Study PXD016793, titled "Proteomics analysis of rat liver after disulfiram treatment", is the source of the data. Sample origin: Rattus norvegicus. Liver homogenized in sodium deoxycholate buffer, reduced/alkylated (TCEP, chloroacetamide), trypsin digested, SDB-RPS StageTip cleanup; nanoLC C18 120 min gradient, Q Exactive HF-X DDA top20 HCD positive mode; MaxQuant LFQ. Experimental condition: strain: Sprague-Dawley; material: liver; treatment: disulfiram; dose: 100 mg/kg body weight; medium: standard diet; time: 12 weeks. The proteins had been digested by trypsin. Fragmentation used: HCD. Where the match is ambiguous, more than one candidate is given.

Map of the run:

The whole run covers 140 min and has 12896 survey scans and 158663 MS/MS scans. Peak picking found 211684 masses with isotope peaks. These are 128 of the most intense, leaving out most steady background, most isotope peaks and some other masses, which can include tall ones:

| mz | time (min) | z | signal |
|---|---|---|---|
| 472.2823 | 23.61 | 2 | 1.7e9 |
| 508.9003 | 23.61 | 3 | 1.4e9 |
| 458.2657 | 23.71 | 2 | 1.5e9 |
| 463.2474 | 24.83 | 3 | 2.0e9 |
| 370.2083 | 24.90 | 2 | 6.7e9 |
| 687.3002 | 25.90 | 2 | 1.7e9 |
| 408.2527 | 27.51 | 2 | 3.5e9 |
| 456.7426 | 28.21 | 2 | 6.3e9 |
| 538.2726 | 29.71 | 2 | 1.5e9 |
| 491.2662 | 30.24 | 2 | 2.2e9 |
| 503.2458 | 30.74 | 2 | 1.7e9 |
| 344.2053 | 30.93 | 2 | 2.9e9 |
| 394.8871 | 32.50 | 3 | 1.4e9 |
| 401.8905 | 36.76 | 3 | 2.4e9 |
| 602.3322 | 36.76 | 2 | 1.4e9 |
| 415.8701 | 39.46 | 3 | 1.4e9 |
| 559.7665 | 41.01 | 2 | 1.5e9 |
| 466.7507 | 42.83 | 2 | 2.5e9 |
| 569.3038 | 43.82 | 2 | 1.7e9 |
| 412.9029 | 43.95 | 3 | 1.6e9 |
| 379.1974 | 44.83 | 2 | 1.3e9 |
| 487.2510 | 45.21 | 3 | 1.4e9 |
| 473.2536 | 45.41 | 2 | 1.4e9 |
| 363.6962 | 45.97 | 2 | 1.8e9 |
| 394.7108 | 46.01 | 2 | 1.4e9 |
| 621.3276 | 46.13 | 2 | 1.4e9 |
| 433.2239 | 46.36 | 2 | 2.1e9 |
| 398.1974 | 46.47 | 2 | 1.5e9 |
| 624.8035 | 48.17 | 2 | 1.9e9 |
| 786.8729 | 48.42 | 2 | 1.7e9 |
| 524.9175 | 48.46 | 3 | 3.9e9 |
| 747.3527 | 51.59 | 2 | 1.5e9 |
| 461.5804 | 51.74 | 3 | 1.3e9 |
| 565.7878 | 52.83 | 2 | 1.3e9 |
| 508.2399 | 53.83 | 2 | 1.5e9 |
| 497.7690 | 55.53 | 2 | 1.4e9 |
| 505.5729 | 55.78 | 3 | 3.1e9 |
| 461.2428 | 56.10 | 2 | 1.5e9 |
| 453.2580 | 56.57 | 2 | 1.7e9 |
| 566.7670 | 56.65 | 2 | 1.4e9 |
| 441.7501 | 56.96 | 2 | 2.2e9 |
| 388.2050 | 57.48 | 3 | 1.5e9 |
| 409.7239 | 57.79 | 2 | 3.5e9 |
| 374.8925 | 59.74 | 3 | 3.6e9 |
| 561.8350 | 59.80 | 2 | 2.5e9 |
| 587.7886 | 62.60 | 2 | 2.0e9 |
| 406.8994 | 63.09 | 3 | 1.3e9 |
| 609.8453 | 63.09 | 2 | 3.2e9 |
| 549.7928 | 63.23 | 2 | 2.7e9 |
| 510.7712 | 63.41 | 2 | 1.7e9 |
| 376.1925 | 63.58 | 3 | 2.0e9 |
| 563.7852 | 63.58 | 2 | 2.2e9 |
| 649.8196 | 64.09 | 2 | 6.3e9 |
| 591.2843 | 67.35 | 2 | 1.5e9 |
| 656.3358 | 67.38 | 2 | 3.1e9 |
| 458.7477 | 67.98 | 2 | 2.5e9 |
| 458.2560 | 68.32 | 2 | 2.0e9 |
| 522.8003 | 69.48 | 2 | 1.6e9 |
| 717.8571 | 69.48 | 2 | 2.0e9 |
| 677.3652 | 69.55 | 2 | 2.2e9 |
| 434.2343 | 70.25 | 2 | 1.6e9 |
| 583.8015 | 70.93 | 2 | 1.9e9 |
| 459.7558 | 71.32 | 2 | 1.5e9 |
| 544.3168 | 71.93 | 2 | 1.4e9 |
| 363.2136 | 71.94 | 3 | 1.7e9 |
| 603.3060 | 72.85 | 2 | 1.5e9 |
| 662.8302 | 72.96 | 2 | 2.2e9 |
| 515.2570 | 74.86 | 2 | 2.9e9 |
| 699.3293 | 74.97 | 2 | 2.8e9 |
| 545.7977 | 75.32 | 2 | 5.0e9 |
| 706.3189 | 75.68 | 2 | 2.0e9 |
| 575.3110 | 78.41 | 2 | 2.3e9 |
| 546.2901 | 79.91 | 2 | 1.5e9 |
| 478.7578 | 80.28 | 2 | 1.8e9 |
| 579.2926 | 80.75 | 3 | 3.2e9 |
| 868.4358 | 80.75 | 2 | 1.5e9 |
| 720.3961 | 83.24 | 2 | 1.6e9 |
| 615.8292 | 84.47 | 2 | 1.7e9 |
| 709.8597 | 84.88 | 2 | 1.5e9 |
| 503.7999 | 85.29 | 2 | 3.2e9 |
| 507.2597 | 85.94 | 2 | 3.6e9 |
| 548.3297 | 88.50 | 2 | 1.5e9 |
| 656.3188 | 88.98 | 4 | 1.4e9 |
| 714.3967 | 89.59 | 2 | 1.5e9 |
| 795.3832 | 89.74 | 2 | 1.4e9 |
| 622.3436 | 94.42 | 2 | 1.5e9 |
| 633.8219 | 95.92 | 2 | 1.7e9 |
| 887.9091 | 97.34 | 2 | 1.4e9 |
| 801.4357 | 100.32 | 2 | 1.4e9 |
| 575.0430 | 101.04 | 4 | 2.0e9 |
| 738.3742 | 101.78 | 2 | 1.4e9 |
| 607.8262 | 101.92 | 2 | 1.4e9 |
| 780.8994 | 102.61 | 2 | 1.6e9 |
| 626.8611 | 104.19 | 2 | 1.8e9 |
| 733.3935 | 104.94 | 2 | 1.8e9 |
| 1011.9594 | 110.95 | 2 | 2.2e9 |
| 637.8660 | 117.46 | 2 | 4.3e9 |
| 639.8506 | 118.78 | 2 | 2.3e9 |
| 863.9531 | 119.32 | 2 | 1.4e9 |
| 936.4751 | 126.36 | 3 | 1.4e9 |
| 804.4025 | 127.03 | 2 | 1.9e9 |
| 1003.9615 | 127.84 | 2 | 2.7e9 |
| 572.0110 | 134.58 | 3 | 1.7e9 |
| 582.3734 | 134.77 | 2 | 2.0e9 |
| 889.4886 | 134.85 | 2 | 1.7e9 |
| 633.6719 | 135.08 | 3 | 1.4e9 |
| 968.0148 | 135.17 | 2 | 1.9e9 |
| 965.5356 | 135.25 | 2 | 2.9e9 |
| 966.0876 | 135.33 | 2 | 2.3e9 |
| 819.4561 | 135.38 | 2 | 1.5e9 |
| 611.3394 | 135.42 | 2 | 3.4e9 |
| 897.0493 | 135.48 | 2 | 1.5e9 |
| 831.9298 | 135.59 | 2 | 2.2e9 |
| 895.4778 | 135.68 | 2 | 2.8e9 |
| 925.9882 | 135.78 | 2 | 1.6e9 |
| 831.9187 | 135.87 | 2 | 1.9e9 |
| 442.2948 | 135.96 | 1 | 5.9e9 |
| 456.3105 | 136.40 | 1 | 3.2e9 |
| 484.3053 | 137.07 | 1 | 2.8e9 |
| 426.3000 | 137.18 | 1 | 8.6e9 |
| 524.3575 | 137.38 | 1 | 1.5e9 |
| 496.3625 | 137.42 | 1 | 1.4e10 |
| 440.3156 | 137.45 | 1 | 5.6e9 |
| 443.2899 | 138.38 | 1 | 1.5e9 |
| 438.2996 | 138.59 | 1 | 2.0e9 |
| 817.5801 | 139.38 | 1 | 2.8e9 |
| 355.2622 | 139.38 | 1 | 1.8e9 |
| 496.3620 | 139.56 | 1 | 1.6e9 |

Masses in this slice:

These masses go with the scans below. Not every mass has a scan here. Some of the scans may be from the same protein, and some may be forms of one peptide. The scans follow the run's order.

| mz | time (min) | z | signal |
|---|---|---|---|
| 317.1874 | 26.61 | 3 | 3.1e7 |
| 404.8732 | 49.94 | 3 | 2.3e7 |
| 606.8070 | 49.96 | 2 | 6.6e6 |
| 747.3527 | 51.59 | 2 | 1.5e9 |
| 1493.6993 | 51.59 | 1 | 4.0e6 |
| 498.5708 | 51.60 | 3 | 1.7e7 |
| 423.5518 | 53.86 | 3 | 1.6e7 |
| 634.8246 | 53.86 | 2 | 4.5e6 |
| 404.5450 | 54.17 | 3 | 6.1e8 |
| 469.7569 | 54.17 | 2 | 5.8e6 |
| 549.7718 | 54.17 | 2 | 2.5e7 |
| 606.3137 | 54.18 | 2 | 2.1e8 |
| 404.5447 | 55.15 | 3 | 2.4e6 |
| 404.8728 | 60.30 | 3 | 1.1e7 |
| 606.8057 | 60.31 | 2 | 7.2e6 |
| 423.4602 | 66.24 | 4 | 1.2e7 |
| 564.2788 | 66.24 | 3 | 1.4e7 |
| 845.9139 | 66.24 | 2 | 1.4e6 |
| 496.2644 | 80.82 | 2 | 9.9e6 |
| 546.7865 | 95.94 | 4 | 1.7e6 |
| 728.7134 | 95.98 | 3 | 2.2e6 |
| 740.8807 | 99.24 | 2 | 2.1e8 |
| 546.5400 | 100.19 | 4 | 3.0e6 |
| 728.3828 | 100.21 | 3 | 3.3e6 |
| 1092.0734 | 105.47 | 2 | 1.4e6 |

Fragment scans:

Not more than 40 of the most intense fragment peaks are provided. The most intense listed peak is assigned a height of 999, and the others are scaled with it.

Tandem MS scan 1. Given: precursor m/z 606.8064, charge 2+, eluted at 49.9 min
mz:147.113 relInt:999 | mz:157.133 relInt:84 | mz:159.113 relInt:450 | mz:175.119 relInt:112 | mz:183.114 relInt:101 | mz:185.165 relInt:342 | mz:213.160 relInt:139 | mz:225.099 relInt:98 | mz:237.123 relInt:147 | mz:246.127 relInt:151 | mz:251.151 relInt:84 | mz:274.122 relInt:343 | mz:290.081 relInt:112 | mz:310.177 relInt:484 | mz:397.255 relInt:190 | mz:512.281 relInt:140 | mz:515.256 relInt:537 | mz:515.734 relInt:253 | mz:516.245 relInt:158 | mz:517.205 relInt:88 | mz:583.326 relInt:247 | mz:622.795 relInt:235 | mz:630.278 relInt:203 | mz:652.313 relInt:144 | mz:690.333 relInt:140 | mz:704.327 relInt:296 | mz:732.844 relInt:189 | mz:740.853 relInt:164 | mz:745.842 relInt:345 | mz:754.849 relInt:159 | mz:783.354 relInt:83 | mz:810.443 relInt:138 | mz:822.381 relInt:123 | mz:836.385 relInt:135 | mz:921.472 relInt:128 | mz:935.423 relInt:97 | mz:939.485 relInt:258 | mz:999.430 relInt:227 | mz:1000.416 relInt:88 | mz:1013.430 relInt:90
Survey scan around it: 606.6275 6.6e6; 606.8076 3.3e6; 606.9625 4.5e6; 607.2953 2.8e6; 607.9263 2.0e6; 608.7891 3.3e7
Interpreted peaks: 147.113 is y1, 397.255 is y3, 512.281 is y4, 583.326 is y5, 810.443 is y7, 939.485 is y8, 274.122 is b2, 517.205 is b4, 921.472 is y8-H2O, 246.127 is a2
Ranking: {"LC[Carbamidomethyl]ENIAN[Deamidated]HLK": "99%"}

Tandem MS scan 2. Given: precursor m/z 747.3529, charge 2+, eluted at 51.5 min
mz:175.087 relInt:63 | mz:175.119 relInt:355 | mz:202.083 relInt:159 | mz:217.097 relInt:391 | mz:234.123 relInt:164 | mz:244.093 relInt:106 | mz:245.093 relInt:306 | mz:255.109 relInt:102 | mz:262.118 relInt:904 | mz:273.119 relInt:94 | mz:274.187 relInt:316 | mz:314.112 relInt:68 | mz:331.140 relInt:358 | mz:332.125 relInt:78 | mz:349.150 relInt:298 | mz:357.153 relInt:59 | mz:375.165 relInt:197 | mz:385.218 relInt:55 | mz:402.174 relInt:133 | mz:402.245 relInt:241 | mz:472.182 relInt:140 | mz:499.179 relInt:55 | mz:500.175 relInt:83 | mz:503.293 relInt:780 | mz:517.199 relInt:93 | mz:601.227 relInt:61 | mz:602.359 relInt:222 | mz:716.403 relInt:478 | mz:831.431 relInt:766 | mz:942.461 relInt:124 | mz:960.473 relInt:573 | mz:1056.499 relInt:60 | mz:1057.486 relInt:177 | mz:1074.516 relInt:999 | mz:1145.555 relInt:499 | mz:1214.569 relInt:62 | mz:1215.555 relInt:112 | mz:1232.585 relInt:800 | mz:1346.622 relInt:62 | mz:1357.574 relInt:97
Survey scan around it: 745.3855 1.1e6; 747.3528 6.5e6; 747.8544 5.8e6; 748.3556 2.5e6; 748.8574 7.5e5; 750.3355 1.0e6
Interpreted peaks: 175.119 is y1, 274.187 is y2, 402.245 is y3, 503.293 is y4, 602.359 is y5, 716.403 is y6, 831.431 is y7, 960.473 is y8, 1074.516 is y9, 1145.555 is y10, 1232.585 is y11, 1346.622 is y12, 262.118 is b2, 349.150 is b3, 385.218 is y3-NH3, 942.461 is y8-H2O, 1056.499 is y9-H2O, 1057.486 is y9-NH3, 1214.569 is y11-H2O, 1215.555 is y11-NH3, 245.093 is b2-NH3, 331.140 is b3-H2O, 332.125 is b3-NH3, 402.174 is b4-H2O, 517.199 is b5-NH3, 234.123 is a2, 202.083 is internal-NS, 244.093 is internal-NE, 255.109 is internal-NSA-H2O, 273.119 is internal-NSA
Ranking: {"FNSANEDNVTQVR": "99%"}

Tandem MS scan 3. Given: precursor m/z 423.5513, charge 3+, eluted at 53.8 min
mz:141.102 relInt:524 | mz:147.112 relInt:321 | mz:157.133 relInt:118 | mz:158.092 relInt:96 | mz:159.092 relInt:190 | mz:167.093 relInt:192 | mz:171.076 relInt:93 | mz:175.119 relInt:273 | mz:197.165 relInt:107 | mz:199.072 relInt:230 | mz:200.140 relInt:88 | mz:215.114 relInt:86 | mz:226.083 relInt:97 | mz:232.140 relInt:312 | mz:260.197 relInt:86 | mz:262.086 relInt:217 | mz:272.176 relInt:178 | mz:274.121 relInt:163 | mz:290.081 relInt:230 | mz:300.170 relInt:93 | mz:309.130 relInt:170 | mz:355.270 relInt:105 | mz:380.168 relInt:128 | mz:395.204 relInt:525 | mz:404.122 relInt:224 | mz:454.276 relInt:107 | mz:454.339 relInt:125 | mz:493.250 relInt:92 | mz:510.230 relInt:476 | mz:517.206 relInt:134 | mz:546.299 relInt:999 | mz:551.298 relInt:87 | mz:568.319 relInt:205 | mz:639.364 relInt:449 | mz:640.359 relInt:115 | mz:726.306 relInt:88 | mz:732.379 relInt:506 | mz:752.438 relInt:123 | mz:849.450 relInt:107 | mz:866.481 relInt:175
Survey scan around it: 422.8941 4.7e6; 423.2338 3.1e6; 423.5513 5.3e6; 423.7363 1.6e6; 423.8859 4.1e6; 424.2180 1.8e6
Against scan 1, the neutral mass is about 56.03 Da heavier. Recurring here: scan 1's b2, b4 and y1. Shifted by that mass: that scan's y4 to 568.319, y7 to 866.481.
Interpreted peaks: 147.112 is y1, 260.197 is y2, 454.276 is y3, 568.319 is y4, 752.438 is y6, 866.481 is y7, 274.121 is b2, 517.206 is b4, 551.298 is y4-NH3, 849.450 is y7-NH3, 380.168 is internal-ANH[Carbamidomethyl], 404.122 is internal-C[Carbamidomethyl]EN, 493.250 is internal-IANH[Carbamidomethyl]
Ranking: {"LC[Carbamidomethyl]ENIANH[Carbamidomethyl]LK": "90%"}

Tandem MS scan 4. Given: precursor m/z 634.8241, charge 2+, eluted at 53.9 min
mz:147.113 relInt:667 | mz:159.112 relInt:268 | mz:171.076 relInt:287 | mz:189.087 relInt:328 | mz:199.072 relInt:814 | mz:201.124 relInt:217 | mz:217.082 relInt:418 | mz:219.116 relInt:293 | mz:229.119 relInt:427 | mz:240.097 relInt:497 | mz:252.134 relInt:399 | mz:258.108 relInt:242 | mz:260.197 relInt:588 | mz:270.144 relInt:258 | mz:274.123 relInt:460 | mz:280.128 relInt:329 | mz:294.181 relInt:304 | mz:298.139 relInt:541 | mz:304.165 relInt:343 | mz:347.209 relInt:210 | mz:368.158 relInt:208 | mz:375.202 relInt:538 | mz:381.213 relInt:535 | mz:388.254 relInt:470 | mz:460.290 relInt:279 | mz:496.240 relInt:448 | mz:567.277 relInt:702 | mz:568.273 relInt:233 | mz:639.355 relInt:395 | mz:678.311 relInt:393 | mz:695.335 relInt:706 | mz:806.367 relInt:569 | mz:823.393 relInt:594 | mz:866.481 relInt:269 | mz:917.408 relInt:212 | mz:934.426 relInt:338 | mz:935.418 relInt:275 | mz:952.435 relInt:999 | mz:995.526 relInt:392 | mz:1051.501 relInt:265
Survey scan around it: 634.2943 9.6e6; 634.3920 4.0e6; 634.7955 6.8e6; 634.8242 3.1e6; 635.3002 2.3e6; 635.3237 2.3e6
Same neutral mass as scan 3, in a different charge state and at about the same time. Shared peaks include scan 3's b2, y1, y2 and y7.
Interpreted peaks: 147.113 is y1, 260.197 is y2, 639.355 is y5, 866.481 is y7, 995.526 is y8, 274.123 is b2
Ranking: {"LC[Carbamidomethyl]ENIANH[Carbamidomethyl]LK": "70%"}

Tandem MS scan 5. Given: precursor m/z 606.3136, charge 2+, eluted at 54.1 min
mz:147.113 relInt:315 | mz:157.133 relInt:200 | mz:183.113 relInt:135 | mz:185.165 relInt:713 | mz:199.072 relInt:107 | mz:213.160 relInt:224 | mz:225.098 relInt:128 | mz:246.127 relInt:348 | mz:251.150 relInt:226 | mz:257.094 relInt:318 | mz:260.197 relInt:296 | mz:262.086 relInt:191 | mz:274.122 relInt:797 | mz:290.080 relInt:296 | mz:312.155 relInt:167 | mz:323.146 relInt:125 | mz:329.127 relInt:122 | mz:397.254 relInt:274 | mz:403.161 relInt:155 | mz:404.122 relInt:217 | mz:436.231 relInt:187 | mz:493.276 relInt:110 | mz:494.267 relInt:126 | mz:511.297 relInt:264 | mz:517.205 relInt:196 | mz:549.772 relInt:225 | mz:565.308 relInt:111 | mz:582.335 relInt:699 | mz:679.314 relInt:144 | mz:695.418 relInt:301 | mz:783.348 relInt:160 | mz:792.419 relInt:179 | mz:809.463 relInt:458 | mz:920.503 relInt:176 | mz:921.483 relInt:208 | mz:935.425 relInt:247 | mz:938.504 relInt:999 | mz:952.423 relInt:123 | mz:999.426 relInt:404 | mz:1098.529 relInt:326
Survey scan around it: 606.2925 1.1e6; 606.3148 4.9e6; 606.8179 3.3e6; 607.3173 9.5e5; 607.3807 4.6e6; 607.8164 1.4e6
Relative to scan 3, the neutral mass is about 57.02 Da lighter. Shared peaks include scan 3's b2, b4, y1 and y2. Moved by the same mass: that scan's y3 to 397.254, y4 to 511.297, y6 to 695.418, y7 to 809.463.
Interpreted peaks: 147.113 is y1, 260.197 is y2, 397.254 is y3, 511.297 is y4, 582.335 is y5, 695.418 is y6, 809.463 is y7, 938.504 is y8, 1098.529 is y9, 549.772 is y9++, 274.122 is b2, 403.161 is b3, 517.205 is b4, 952.423 is b8, 494.267 is y4-NH3, 565.308 is y5-NH3, 921.483 is y8-NH3, 246.127 is a2, 251.150 is internal-HL, 262.086 is internal-C[Carbamidomethyl]E-CO, 290.080 is internal-C[Carbamidomethyl]E, 323.146 is internal-ANH, 404.122 is internal-C[Carbamidomethyl]EN, 436.231 is internal-IANH
Ranking: {"LC[Carbamidomethyl]ENIANHLK": "99%"}

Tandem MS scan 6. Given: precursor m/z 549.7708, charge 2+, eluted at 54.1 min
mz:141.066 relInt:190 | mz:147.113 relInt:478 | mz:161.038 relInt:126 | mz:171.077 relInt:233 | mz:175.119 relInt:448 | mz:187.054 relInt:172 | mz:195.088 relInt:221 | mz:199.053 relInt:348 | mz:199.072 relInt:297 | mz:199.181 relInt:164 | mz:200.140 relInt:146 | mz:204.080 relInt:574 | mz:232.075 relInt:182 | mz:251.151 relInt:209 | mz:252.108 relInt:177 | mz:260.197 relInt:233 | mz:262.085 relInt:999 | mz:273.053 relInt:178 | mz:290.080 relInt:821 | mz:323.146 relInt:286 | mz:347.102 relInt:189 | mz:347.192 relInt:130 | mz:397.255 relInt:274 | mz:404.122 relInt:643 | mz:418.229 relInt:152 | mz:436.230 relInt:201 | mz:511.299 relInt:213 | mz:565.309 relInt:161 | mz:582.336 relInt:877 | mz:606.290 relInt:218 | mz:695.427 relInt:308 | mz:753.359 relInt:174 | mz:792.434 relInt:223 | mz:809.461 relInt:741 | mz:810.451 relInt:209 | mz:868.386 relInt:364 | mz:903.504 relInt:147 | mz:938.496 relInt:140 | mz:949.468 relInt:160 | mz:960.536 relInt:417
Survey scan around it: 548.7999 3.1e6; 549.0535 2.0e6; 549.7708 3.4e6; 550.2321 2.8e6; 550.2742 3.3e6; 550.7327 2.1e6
Against scan 5, this peptide measures about 113.09 Da lighter. The two peak together, so the shorter may have broken off the longer in the ion source. The peaks in common include that scan's y1, y2, y3, y4, y5, y6, y7 and y8. Moved by the same mass: that scan's b3 to 290.080 (b2 here), b4 to 404.122 (b3 here).
Interpreted peaks: 147.113 is y1, 260.197 is y2, 397.255 is y3, 511.299 is y4, 582.336 is y5, 695.427 is y6, 809.461 is y7, 938.496 is y8, 290.080 is b2, 404.122 is b3, 565.309 is y5-NH3, 792.434 is y7-NH3, 262.085 is a2, 251.151 is internal-HL, 252.108 is internal-NH, 323.146 is internal-ANH, 436.230 is internal-IANH
Ranking: {"C[Carbamidomethyl]ENIANHLK": "99%"}

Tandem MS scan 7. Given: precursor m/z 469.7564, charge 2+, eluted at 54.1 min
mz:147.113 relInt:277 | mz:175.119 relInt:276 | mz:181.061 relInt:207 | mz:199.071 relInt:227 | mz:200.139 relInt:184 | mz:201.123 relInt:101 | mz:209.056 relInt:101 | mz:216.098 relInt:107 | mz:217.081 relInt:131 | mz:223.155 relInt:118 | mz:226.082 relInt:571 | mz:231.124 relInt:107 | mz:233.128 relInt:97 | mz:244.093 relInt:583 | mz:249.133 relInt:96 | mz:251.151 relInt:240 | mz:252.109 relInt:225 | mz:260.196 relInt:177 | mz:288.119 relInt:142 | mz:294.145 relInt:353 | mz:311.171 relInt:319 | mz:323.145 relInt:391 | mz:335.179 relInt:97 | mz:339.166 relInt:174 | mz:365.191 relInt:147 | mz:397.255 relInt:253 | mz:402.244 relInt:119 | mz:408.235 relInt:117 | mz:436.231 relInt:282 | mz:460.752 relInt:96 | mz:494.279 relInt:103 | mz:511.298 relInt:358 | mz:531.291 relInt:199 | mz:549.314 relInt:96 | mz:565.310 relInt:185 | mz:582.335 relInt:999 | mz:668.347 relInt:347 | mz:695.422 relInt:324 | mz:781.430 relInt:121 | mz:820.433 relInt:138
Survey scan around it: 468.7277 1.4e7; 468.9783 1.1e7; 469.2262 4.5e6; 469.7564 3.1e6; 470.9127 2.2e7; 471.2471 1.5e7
Relative to scan 6, the neutral mass is about 160.03 Da lighter. The two peak together, so the shorter may have broken off the longer in the ion source. The peaks in common include scan 6's y1, y2, y3, y4, y5 and y6. Shifted by that mass: scan 6's b3 to 244.093 (b2 here).
Interpreted peaks: 147.113 is y1, 260.196 is y2, 397.255 is y3, 511.298 is y4, 582.335 is y5, 695.422 is y6, 244.093 is b2, 565.310 is y5-NH3, 226.082 is b2-H2O, 339.166 is b3-H2O, 216.098 is a2, 460.752 is precursor-H2O++, 223.155 is internal-HL-CO, 251.151 is internal-HL, 252.109 is internal-NH, 323.145 is internal-ANH, 365.191 is internal-NHL, 436.231 is internal-IANH
Ranking: {"ENIANHLK": "99%"}

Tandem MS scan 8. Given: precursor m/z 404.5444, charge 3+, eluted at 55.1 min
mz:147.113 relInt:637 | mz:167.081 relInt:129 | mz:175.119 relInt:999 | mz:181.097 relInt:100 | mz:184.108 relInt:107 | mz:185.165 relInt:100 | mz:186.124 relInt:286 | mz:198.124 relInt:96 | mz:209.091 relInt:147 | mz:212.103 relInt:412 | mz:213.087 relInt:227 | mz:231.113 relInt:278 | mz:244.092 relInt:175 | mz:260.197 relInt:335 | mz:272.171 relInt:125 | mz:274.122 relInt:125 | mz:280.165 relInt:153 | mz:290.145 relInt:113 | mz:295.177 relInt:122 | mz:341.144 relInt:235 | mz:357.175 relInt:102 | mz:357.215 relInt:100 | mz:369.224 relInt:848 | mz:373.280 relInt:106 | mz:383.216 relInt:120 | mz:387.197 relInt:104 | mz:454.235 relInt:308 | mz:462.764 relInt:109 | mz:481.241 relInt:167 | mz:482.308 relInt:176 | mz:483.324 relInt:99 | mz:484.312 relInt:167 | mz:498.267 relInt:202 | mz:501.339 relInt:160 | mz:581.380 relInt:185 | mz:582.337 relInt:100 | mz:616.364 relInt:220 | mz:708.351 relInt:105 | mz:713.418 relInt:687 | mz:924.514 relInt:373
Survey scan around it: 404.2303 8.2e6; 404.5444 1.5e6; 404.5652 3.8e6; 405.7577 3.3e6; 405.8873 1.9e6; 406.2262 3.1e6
Interpreted peaks: 147.113 is y1, 260.197 is y2, 373.280 is y3, 501.339 is y4, 616.364 is y5, 274.122 is b3, 484.312 is y4-NH3
Ranking: {"MAAASYDQLLK selected as M+1": "90%"}

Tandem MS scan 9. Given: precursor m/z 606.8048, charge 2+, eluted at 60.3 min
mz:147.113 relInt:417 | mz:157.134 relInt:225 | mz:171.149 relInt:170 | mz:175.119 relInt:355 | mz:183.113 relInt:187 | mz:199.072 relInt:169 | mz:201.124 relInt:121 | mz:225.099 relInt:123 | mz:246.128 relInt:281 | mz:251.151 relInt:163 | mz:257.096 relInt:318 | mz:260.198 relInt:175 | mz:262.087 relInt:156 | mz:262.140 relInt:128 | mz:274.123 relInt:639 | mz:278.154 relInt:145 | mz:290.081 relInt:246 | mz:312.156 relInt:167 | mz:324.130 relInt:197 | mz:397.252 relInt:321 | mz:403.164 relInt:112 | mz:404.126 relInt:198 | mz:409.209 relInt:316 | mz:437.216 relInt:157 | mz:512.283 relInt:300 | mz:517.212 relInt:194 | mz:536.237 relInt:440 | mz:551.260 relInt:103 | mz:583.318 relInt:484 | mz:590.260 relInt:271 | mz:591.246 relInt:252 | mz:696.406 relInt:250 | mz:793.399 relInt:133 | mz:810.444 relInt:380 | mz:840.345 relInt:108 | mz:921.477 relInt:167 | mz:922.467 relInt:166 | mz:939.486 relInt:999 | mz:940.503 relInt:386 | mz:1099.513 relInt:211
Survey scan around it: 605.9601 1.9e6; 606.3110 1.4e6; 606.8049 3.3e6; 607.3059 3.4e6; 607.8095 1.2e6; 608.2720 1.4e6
Same precursor as scan 1, but 10 min later. Recurring here: that scan's b2, b4, y1, y3, y4, y5, y7 and y8.
Interpreted peaks: 147.113 is y1, 260.198 is y2, 397.252 is y3, 512.283 is y4, 583.318 is y5, 696.406 is y6, 810.444 is y7, 939.486 is y8, 1099.513 is y9, 274.123 is b2, 403.164 is b3, 517.212 is b4, 921.477 is y8-H2O, 922.467 is y8-NH3, 246.128 is a2, 251.151 is internal-HL, 262.087 is internal-C[Carbamidomethyl]E-CO, 290.081 is internal-C[Carbamidomethyl]E, 324.130 is internal-AN[Deamidated]H, 404.126 is internal-C[Carbamidomethyl]EN, 437.216 is internal-IAN[Deamidated]H
Ranking: {"LC[Carbamidomethyl]ENIAN[Deamidated]HLK": "99%"}

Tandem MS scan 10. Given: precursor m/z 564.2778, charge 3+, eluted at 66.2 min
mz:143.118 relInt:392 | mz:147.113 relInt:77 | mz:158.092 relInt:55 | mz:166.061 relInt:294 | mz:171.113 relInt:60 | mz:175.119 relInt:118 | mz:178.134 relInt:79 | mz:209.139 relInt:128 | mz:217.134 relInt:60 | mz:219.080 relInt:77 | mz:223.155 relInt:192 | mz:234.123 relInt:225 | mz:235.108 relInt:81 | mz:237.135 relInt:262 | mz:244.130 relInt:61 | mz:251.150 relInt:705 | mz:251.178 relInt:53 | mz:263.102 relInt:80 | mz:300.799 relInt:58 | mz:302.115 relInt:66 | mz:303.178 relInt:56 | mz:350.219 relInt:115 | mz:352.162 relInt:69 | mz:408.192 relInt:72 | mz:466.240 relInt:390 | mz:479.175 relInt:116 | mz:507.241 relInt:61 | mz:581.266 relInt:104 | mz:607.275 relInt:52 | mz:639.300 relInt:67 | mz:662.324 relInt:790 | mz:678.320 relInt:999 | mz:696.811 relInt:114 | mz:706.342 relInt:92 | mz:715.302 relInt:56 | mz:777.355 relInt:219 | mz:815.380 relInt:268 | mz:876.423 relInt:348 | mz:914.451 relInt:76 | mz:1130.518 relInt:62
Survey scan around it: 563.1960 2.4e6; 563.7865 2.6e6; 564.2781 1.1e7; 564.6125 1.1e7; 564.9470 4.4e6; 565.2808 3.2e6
Interpreted peaks: 175.119 is y1, 303.178 is y3, 466.240 is y4, 581.266 is y5, 678.320 is y6, 815.380 is y7, 408.192 is y7++, 914.451 is y8, 1130.518 is y10, 639.300 is y11++, 696.811 is y12++, 171.113 is b2, 158.092 is y1-NH3, 143.118 is a2, 352.162 is internal-DVH, 479.175 is internal-N[Deamidated]FTD
Ranking: {"AVKN[Deamidated]FTDVHPDYGAR": "90%"}

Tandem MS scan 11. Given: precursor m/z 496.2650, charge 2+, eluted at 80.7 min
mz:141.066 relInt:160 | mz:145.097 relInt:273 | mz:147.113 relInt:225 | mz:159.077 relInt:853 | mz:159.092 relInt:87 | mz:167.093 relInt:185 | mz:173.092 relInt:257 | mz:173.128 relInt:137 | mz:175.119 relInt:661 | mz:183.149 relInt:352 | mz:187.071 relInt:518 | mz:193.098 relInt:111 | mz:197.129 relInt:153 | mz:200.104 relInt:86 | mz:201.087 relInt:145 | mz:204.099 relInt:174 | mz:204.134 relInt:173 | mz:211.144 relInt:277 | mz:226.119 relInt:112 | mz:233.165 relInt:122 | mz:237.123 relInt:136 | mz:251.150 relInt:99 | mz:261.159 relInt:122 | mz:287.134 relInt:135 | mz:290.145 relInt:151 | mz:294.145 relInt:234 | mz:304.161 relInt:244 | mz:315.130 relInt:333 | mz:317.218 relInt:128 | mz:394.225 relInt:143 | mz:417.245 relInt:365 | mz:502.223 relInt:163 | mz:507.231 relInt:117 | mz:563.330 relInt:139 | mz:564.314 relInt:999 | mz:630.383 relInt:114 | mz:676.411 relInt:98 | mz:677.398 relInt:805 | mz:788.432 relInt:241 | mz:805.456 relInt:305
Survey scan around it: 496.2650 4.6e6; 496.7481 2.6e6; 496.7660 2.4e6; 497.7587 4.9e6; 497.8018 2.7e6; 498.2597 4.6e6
Interpreted peaks: 175.119 is y1, 304.161 is y2, 417.245 is y3, 564.314 is y4, 677.398 is y5, 805.456 is y6, 187.071 is b2, 315.130 is b3, 788.432 is y6-NH3, 159.077 is a2, 287.134 is a3, 200.104 is internal-AQ, 233.165 is internal-LF-CO, 261.159 is internal-LF
Ranking: {"DAQLFIQ[Deamidated]R": "99%"}

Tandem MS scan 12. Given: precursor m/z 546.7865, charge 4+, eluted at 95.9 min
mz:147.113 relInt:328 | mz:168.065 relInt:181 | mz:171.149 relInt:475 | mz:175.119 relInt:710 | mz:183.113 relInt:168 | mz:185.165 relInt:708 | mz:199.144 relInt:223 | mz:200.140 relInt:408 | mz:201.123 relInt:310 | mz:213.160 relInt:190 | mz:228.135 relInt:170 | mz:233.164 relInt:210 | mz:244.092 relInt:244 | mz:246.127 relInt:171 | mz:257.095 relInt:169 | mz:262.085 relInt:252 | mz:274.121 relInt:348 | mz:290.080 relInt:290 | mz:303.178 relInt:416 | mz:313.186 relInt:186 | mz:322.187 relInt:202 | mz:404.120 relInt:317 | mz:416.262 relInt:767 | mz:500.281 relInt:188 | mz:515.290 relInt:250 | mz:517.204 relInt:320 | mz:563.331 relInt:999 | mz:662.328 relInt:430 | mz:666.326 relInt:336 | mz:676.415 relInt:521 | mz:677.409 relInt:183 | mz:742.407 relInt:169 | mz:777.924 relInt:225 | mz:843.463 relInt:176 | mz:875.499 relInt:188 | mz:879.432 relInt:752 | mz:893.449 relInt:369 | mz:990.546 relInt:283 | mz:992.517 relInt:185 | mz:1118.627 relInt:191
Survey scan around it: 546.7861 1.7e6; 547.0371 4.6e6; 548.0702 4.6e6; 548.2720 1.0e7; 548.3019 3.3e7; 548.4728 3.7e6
Relative to scan 1, the neutral mass is about 971.52 Da heavier. The peaks in common include that scan's b2 and b4. Shifted by that mass: scan 1's y1 to 1118.627 (y9 here).
Interpreted peaks: 175.119 is y1, 303.178 is y2, 416.262 is y3, 563.331 is y4, 676.415 is y5, 875.499 is y7, 990.546 is y8, 1118.627 is y9, 742.407 is y12++, 777.924 is y13++, 274.121 is b2, 517.204 is b4, 246.127 is a2, 200.140 is internal-NI-CO, 228.135 is internal-NI, 244.092 is internal-EN, 262.085 is internal-C[Carbamidomethyl]E-CO, 290.080 is internal-C[Carbamidomethyl]E, 313.186 is internal-AQL
Ranking: {"LC[Carbamidomethyl]ENIAN[Deamidated]HLKDAQLFIQR": "95%"}

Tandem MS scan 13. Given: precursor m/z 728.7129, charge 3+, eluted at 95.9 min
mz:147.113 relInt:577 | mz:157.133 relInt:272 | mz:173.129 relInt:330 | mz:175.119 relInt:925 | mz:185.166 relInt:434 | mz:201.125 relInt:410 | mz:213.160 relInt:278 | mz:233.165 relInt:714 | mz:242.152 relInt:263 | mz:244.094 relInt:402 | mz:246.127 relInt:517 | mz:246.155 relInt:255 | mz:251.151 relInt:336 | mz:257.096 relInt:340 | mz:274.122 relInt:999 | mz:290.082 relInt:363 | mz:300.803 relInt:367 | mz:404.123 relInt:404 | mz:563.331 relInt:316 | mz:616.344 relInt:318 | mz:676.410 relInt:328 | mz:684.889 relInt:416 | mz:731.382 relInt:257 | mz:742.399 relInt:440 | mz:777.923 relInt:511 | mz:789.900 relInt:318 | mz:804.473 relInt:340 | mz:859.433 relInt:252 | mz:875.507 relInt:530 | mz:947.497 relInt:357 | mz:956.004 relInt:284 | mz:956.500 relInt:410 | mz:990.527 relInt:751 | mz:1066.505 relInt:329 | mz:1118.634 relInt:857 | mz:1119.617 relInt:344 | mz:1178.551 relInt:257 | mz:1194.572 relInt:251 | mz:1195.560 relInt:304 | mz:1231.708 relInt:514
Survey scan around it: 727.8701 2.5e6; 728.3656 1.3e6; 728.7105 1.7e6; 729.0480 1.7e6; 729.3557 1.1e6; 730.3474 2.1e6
Same neutral mass as scan 12, in a different charge state and at about the same time. Shared peaks include scan 12's y1, y4, y5, y7, y8, y9, y12++ and y13++.
Interpreted peaks: 175.119 is y1, 563.331 is y4, 676.410 is y5, 804.473 is y6, 875.507 is y7, 990.527 is y8, 1118.634 is y9, 1231.708 is y10, 684.889 is y11++, 742.399 is y12++, 777.923 is y13++, 956.004 is y16++, 274.122 is b2, 1066.505 is b9, 1194.572 is b10, 947.497 is y16-NH3++, 246.127 is a2, 244.094 is internal-EN, 251.151 is internal-HL, 290.082 is internal-C[Carbamidomethyl]E, 404.123 is internal-C[Carbamidomethyl]EN, 956.500 is y16++ isotope
Ranking: {"LC[Carbamidomethyl]ENIAN[Deamidated]HLKDAQLFIQR": "98%"}

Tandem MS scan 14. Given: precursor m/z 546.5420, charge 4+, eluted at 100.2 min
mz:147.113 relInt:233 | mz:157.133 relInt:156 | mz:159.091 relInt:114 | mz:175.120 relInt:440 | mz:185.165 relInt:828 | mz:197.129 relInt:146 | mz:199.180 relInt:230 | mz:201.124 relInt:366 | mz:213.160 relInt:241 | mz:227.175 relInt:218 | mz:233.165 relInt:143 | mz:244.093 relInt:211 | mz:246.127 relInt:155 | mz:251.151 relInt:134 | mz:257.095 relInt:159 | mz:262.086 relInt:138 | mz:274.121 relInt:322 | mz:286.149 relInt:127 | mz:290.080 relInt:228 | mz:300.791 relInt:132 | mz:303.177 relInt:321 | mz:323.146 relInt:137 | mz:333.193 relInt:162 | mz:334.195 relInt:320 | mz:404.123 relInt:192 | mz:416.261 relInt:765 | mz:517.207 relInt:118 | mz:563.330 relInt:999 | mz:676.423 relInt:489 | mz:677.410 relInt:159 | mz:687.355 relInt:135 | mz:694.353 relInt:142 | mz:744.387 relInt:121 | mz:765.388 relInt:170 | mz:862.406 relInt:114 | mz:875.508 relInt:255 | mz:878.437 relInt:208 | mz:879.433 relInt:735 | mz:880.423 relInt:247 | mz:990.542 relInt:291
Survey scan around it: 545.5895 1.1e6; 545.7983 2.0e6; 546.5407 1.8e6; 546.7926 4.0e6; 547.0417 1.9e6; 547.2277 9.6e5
Against scan 13, this peptide measures about 0.98 Da lighter. Shared peaks include scan 13's b2, y1, y4, y7 and y8.
Interpreted peaks: 175.120 is y1, 303.177 is y2, 416.261 is y3, 563.330 is y4, 875.508 is y7, 990.542 is y8, 274.121 is b2, 517.207 is b4, 286.149 is y2-NH3, 246.127 is a2, 323.146 is internal-ANH, 404.123 is internal-C[Carbamidomethyl]EN
Ranking: {"LC[Carbamidomethyl]ENIANHLKDAQLFIQR": "99%"}

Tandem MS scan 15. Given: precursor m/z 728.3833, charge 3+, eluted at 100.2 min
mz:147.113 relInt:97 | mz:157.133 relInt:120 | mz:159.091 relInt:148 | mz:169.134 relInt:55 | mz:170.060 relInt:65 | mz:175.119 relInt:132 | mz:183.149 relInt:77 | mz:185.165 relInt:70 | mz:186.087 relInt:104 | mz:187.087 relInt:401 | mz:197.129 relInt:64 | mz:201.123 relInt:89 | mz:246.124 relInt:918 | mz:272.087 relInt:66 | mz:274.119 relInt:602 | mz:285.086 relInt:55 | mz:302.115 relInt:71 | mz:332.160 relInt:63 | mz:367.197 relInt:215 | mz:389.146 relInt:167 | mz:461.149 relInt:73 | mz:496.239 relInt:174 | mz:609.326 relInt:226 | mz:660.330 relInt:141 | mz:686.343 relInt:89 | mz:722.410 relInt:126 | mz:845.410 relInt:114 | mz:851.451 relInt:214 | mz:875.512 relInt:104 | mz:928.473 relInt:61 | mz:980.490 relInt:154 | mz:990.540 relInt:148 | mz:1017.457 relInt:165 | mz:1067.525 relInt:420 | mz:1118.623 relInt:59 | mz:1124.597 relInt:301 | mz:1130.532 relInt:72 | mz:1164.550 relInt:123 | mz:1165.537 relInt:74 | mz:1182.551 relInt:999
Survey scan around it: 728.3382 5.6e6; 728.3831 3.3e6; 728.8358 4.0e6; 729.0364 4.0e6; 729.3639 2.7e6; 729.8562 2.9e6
Same neutral mass as scan 14, in a different charge state and at about the same time. The peaks in common include scan 14's b2, y1, y7 and y8.
Interpreted peaks: 175.119 is y1, 875.512 is y7, 990.540 is y8, 1118.623 is y9, 274.119 is b2, 246.124 is a2
Ranking: {"LC[Carbamidomethyl]ENIANHLKDAQLFIQR": "90%"}
Probably co-isolated: SWDSEEILEGYK, 2+, precursor 728.33. Ions: 147.113 is y1, 367.197 is y3, 389.146 is b3, 496.239 is y4, 609.326 is y5, 722.410 is y6, 851.451 is y7, 980.490 is y8, 1067.525 is y9, 1182.551 is y10

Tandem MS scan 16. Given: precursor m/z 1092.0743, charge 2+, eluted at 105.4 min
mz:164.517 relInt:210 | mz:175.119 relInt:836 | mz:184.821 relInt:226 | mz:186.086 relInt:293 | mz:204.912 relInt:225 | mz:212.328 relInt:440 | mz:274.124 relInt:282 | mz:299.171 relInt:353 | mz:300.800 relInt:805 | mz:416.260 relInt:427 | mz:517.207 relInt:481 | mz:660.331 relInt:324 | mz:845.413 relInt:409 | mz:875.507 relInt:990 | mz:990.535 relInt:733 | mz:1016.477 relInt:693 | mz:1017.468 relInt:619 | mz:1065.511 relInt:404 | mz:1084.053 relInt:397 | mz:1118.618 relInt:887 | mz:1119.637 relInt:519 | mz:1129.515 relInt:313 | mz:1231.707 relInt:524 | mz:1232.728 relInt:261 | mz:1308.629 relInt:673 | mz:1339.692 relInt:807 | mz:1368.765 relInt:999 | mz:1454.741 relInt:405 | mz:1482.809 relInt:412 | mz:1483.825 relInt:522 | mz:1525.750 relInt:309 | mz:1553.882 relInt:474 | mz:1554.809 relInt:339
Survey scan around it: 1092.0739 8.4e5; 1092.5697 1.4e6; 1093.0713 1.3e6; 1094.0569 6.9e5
Same neutral mass as scan 14, at another charge, but 5 min later. The peaks in common include that scan's b2, b4, y1, y3, y7 and y8.
Interpreted peaks: 175.119 is y1, 416.260 is y3, 875.507 is y7, 990.535 is y8, 1118.618 is y9, 1231.707 is y10, 1368.765 is y11, 1482.809 is y12, 274.124 is b2, 517.207 is b4, 1065.511 is b9, 1308.629 is b11, 186.086 is internal-AN, 299.171 is internal-NIA, 1483.825 is y12 isotope
Ranking: {"LC[Carbamidomethyl]ENIANHLKDAQLFIQR": "99%"}

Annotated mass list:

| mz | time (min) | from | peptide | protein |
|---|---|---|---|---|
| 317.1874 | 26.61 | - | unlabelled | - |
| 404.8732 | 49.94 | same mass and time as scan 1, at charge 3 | LC[Carbamidomethyl]ENIAN[Deamidated]HLK | Cat |
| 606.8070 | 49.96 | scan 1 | LC[Carbamidomethyl]ENIAN[Deamidated]HLK | Cat |
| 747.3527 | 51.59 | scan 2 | FNSANEDNVTQVR | Cat |
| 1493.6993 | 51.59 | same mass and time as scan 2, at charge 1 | FNSANEDNVTQVR | Cat |
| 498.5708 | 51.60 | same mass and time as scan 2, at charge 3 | FNSANEDNVTQVR | Cat |
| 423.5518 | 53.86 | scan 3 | LC[Carbamidomethyl]ENIANH[Carbamidomethyl]LK | Cat |
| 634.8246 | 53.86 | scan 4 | LC[Carbamidomethyl]ENIANH[Carbamidomethyl]LK (uncertain) | Cat, if the peptide is right |
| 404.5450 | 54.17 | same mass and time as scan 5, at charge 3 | LC[Carbamidomethyl]ENIANHLK | Cat |
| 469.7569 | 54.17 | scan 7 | ENIANHLK | Cat |
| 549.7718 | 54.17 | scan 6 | C[Carbamidomethyl]ENIANHLK | Cat |
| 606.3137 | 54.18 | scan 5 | LC[Carbamidomethyl]ENIANHLK | Cat |
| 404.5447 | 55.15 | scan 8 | MAAASYDQLLK selected as M+1 | - |
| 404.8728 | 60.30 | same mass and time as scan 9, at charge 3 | LC[Carbamidomethyl]ENIAN[Deamidated]HLK | Cat |
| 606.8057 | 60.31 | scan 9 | LC[Carbamidomethyl]ENIAN[Deamidated]HLK | Cat |
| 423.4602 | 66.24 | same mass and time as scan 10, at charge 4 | AVKN[Deamidated]FTDVHPDYGAR | Cat |
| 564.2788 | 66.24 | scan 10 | AVKN[Deamidated]FTDVHPDYGAR | Cat |
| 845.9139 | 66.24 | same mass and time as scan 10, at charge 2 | AVKN[Deamidated]FTDVHPDYGAR | Cat |
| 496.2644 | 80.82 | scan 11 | DAQLFIQ[Deamidated]R | Cat |
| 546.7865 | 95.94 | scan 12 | LC[Carbamidomethyl]ENIAN[Deamidated]HLKDAQLFIQR | Cat |
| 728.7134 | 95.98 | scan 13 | LC[Carbamidomethyl]ENIAN[Deamidated]HLKDAQLFIQR | Cat |
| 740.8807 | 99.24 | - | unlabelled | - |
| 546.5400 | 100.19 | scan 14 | LC[Carbamidomethyl]ENIANHLKDAQLFIQR | Cat |
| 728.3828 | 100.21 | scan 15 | LC[Carbamidomethyl]ENIANHLKDAQLFIQR | Cat |
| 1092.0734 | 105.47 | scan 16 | LC[Carbamidomethyl]ENIANHLKDAQLFIQR | Cat |

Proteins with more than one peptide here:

- Scans 1, 2, 3, 5, 6, 7, 9, 10, 11, 12, 13, 14, 15 and 16: 7 peptides of Catalase (Cat, P04762). These scans cover residues 432-444, 459-476 and 478-492 of its 527 residues. Scan 4 may belong here too.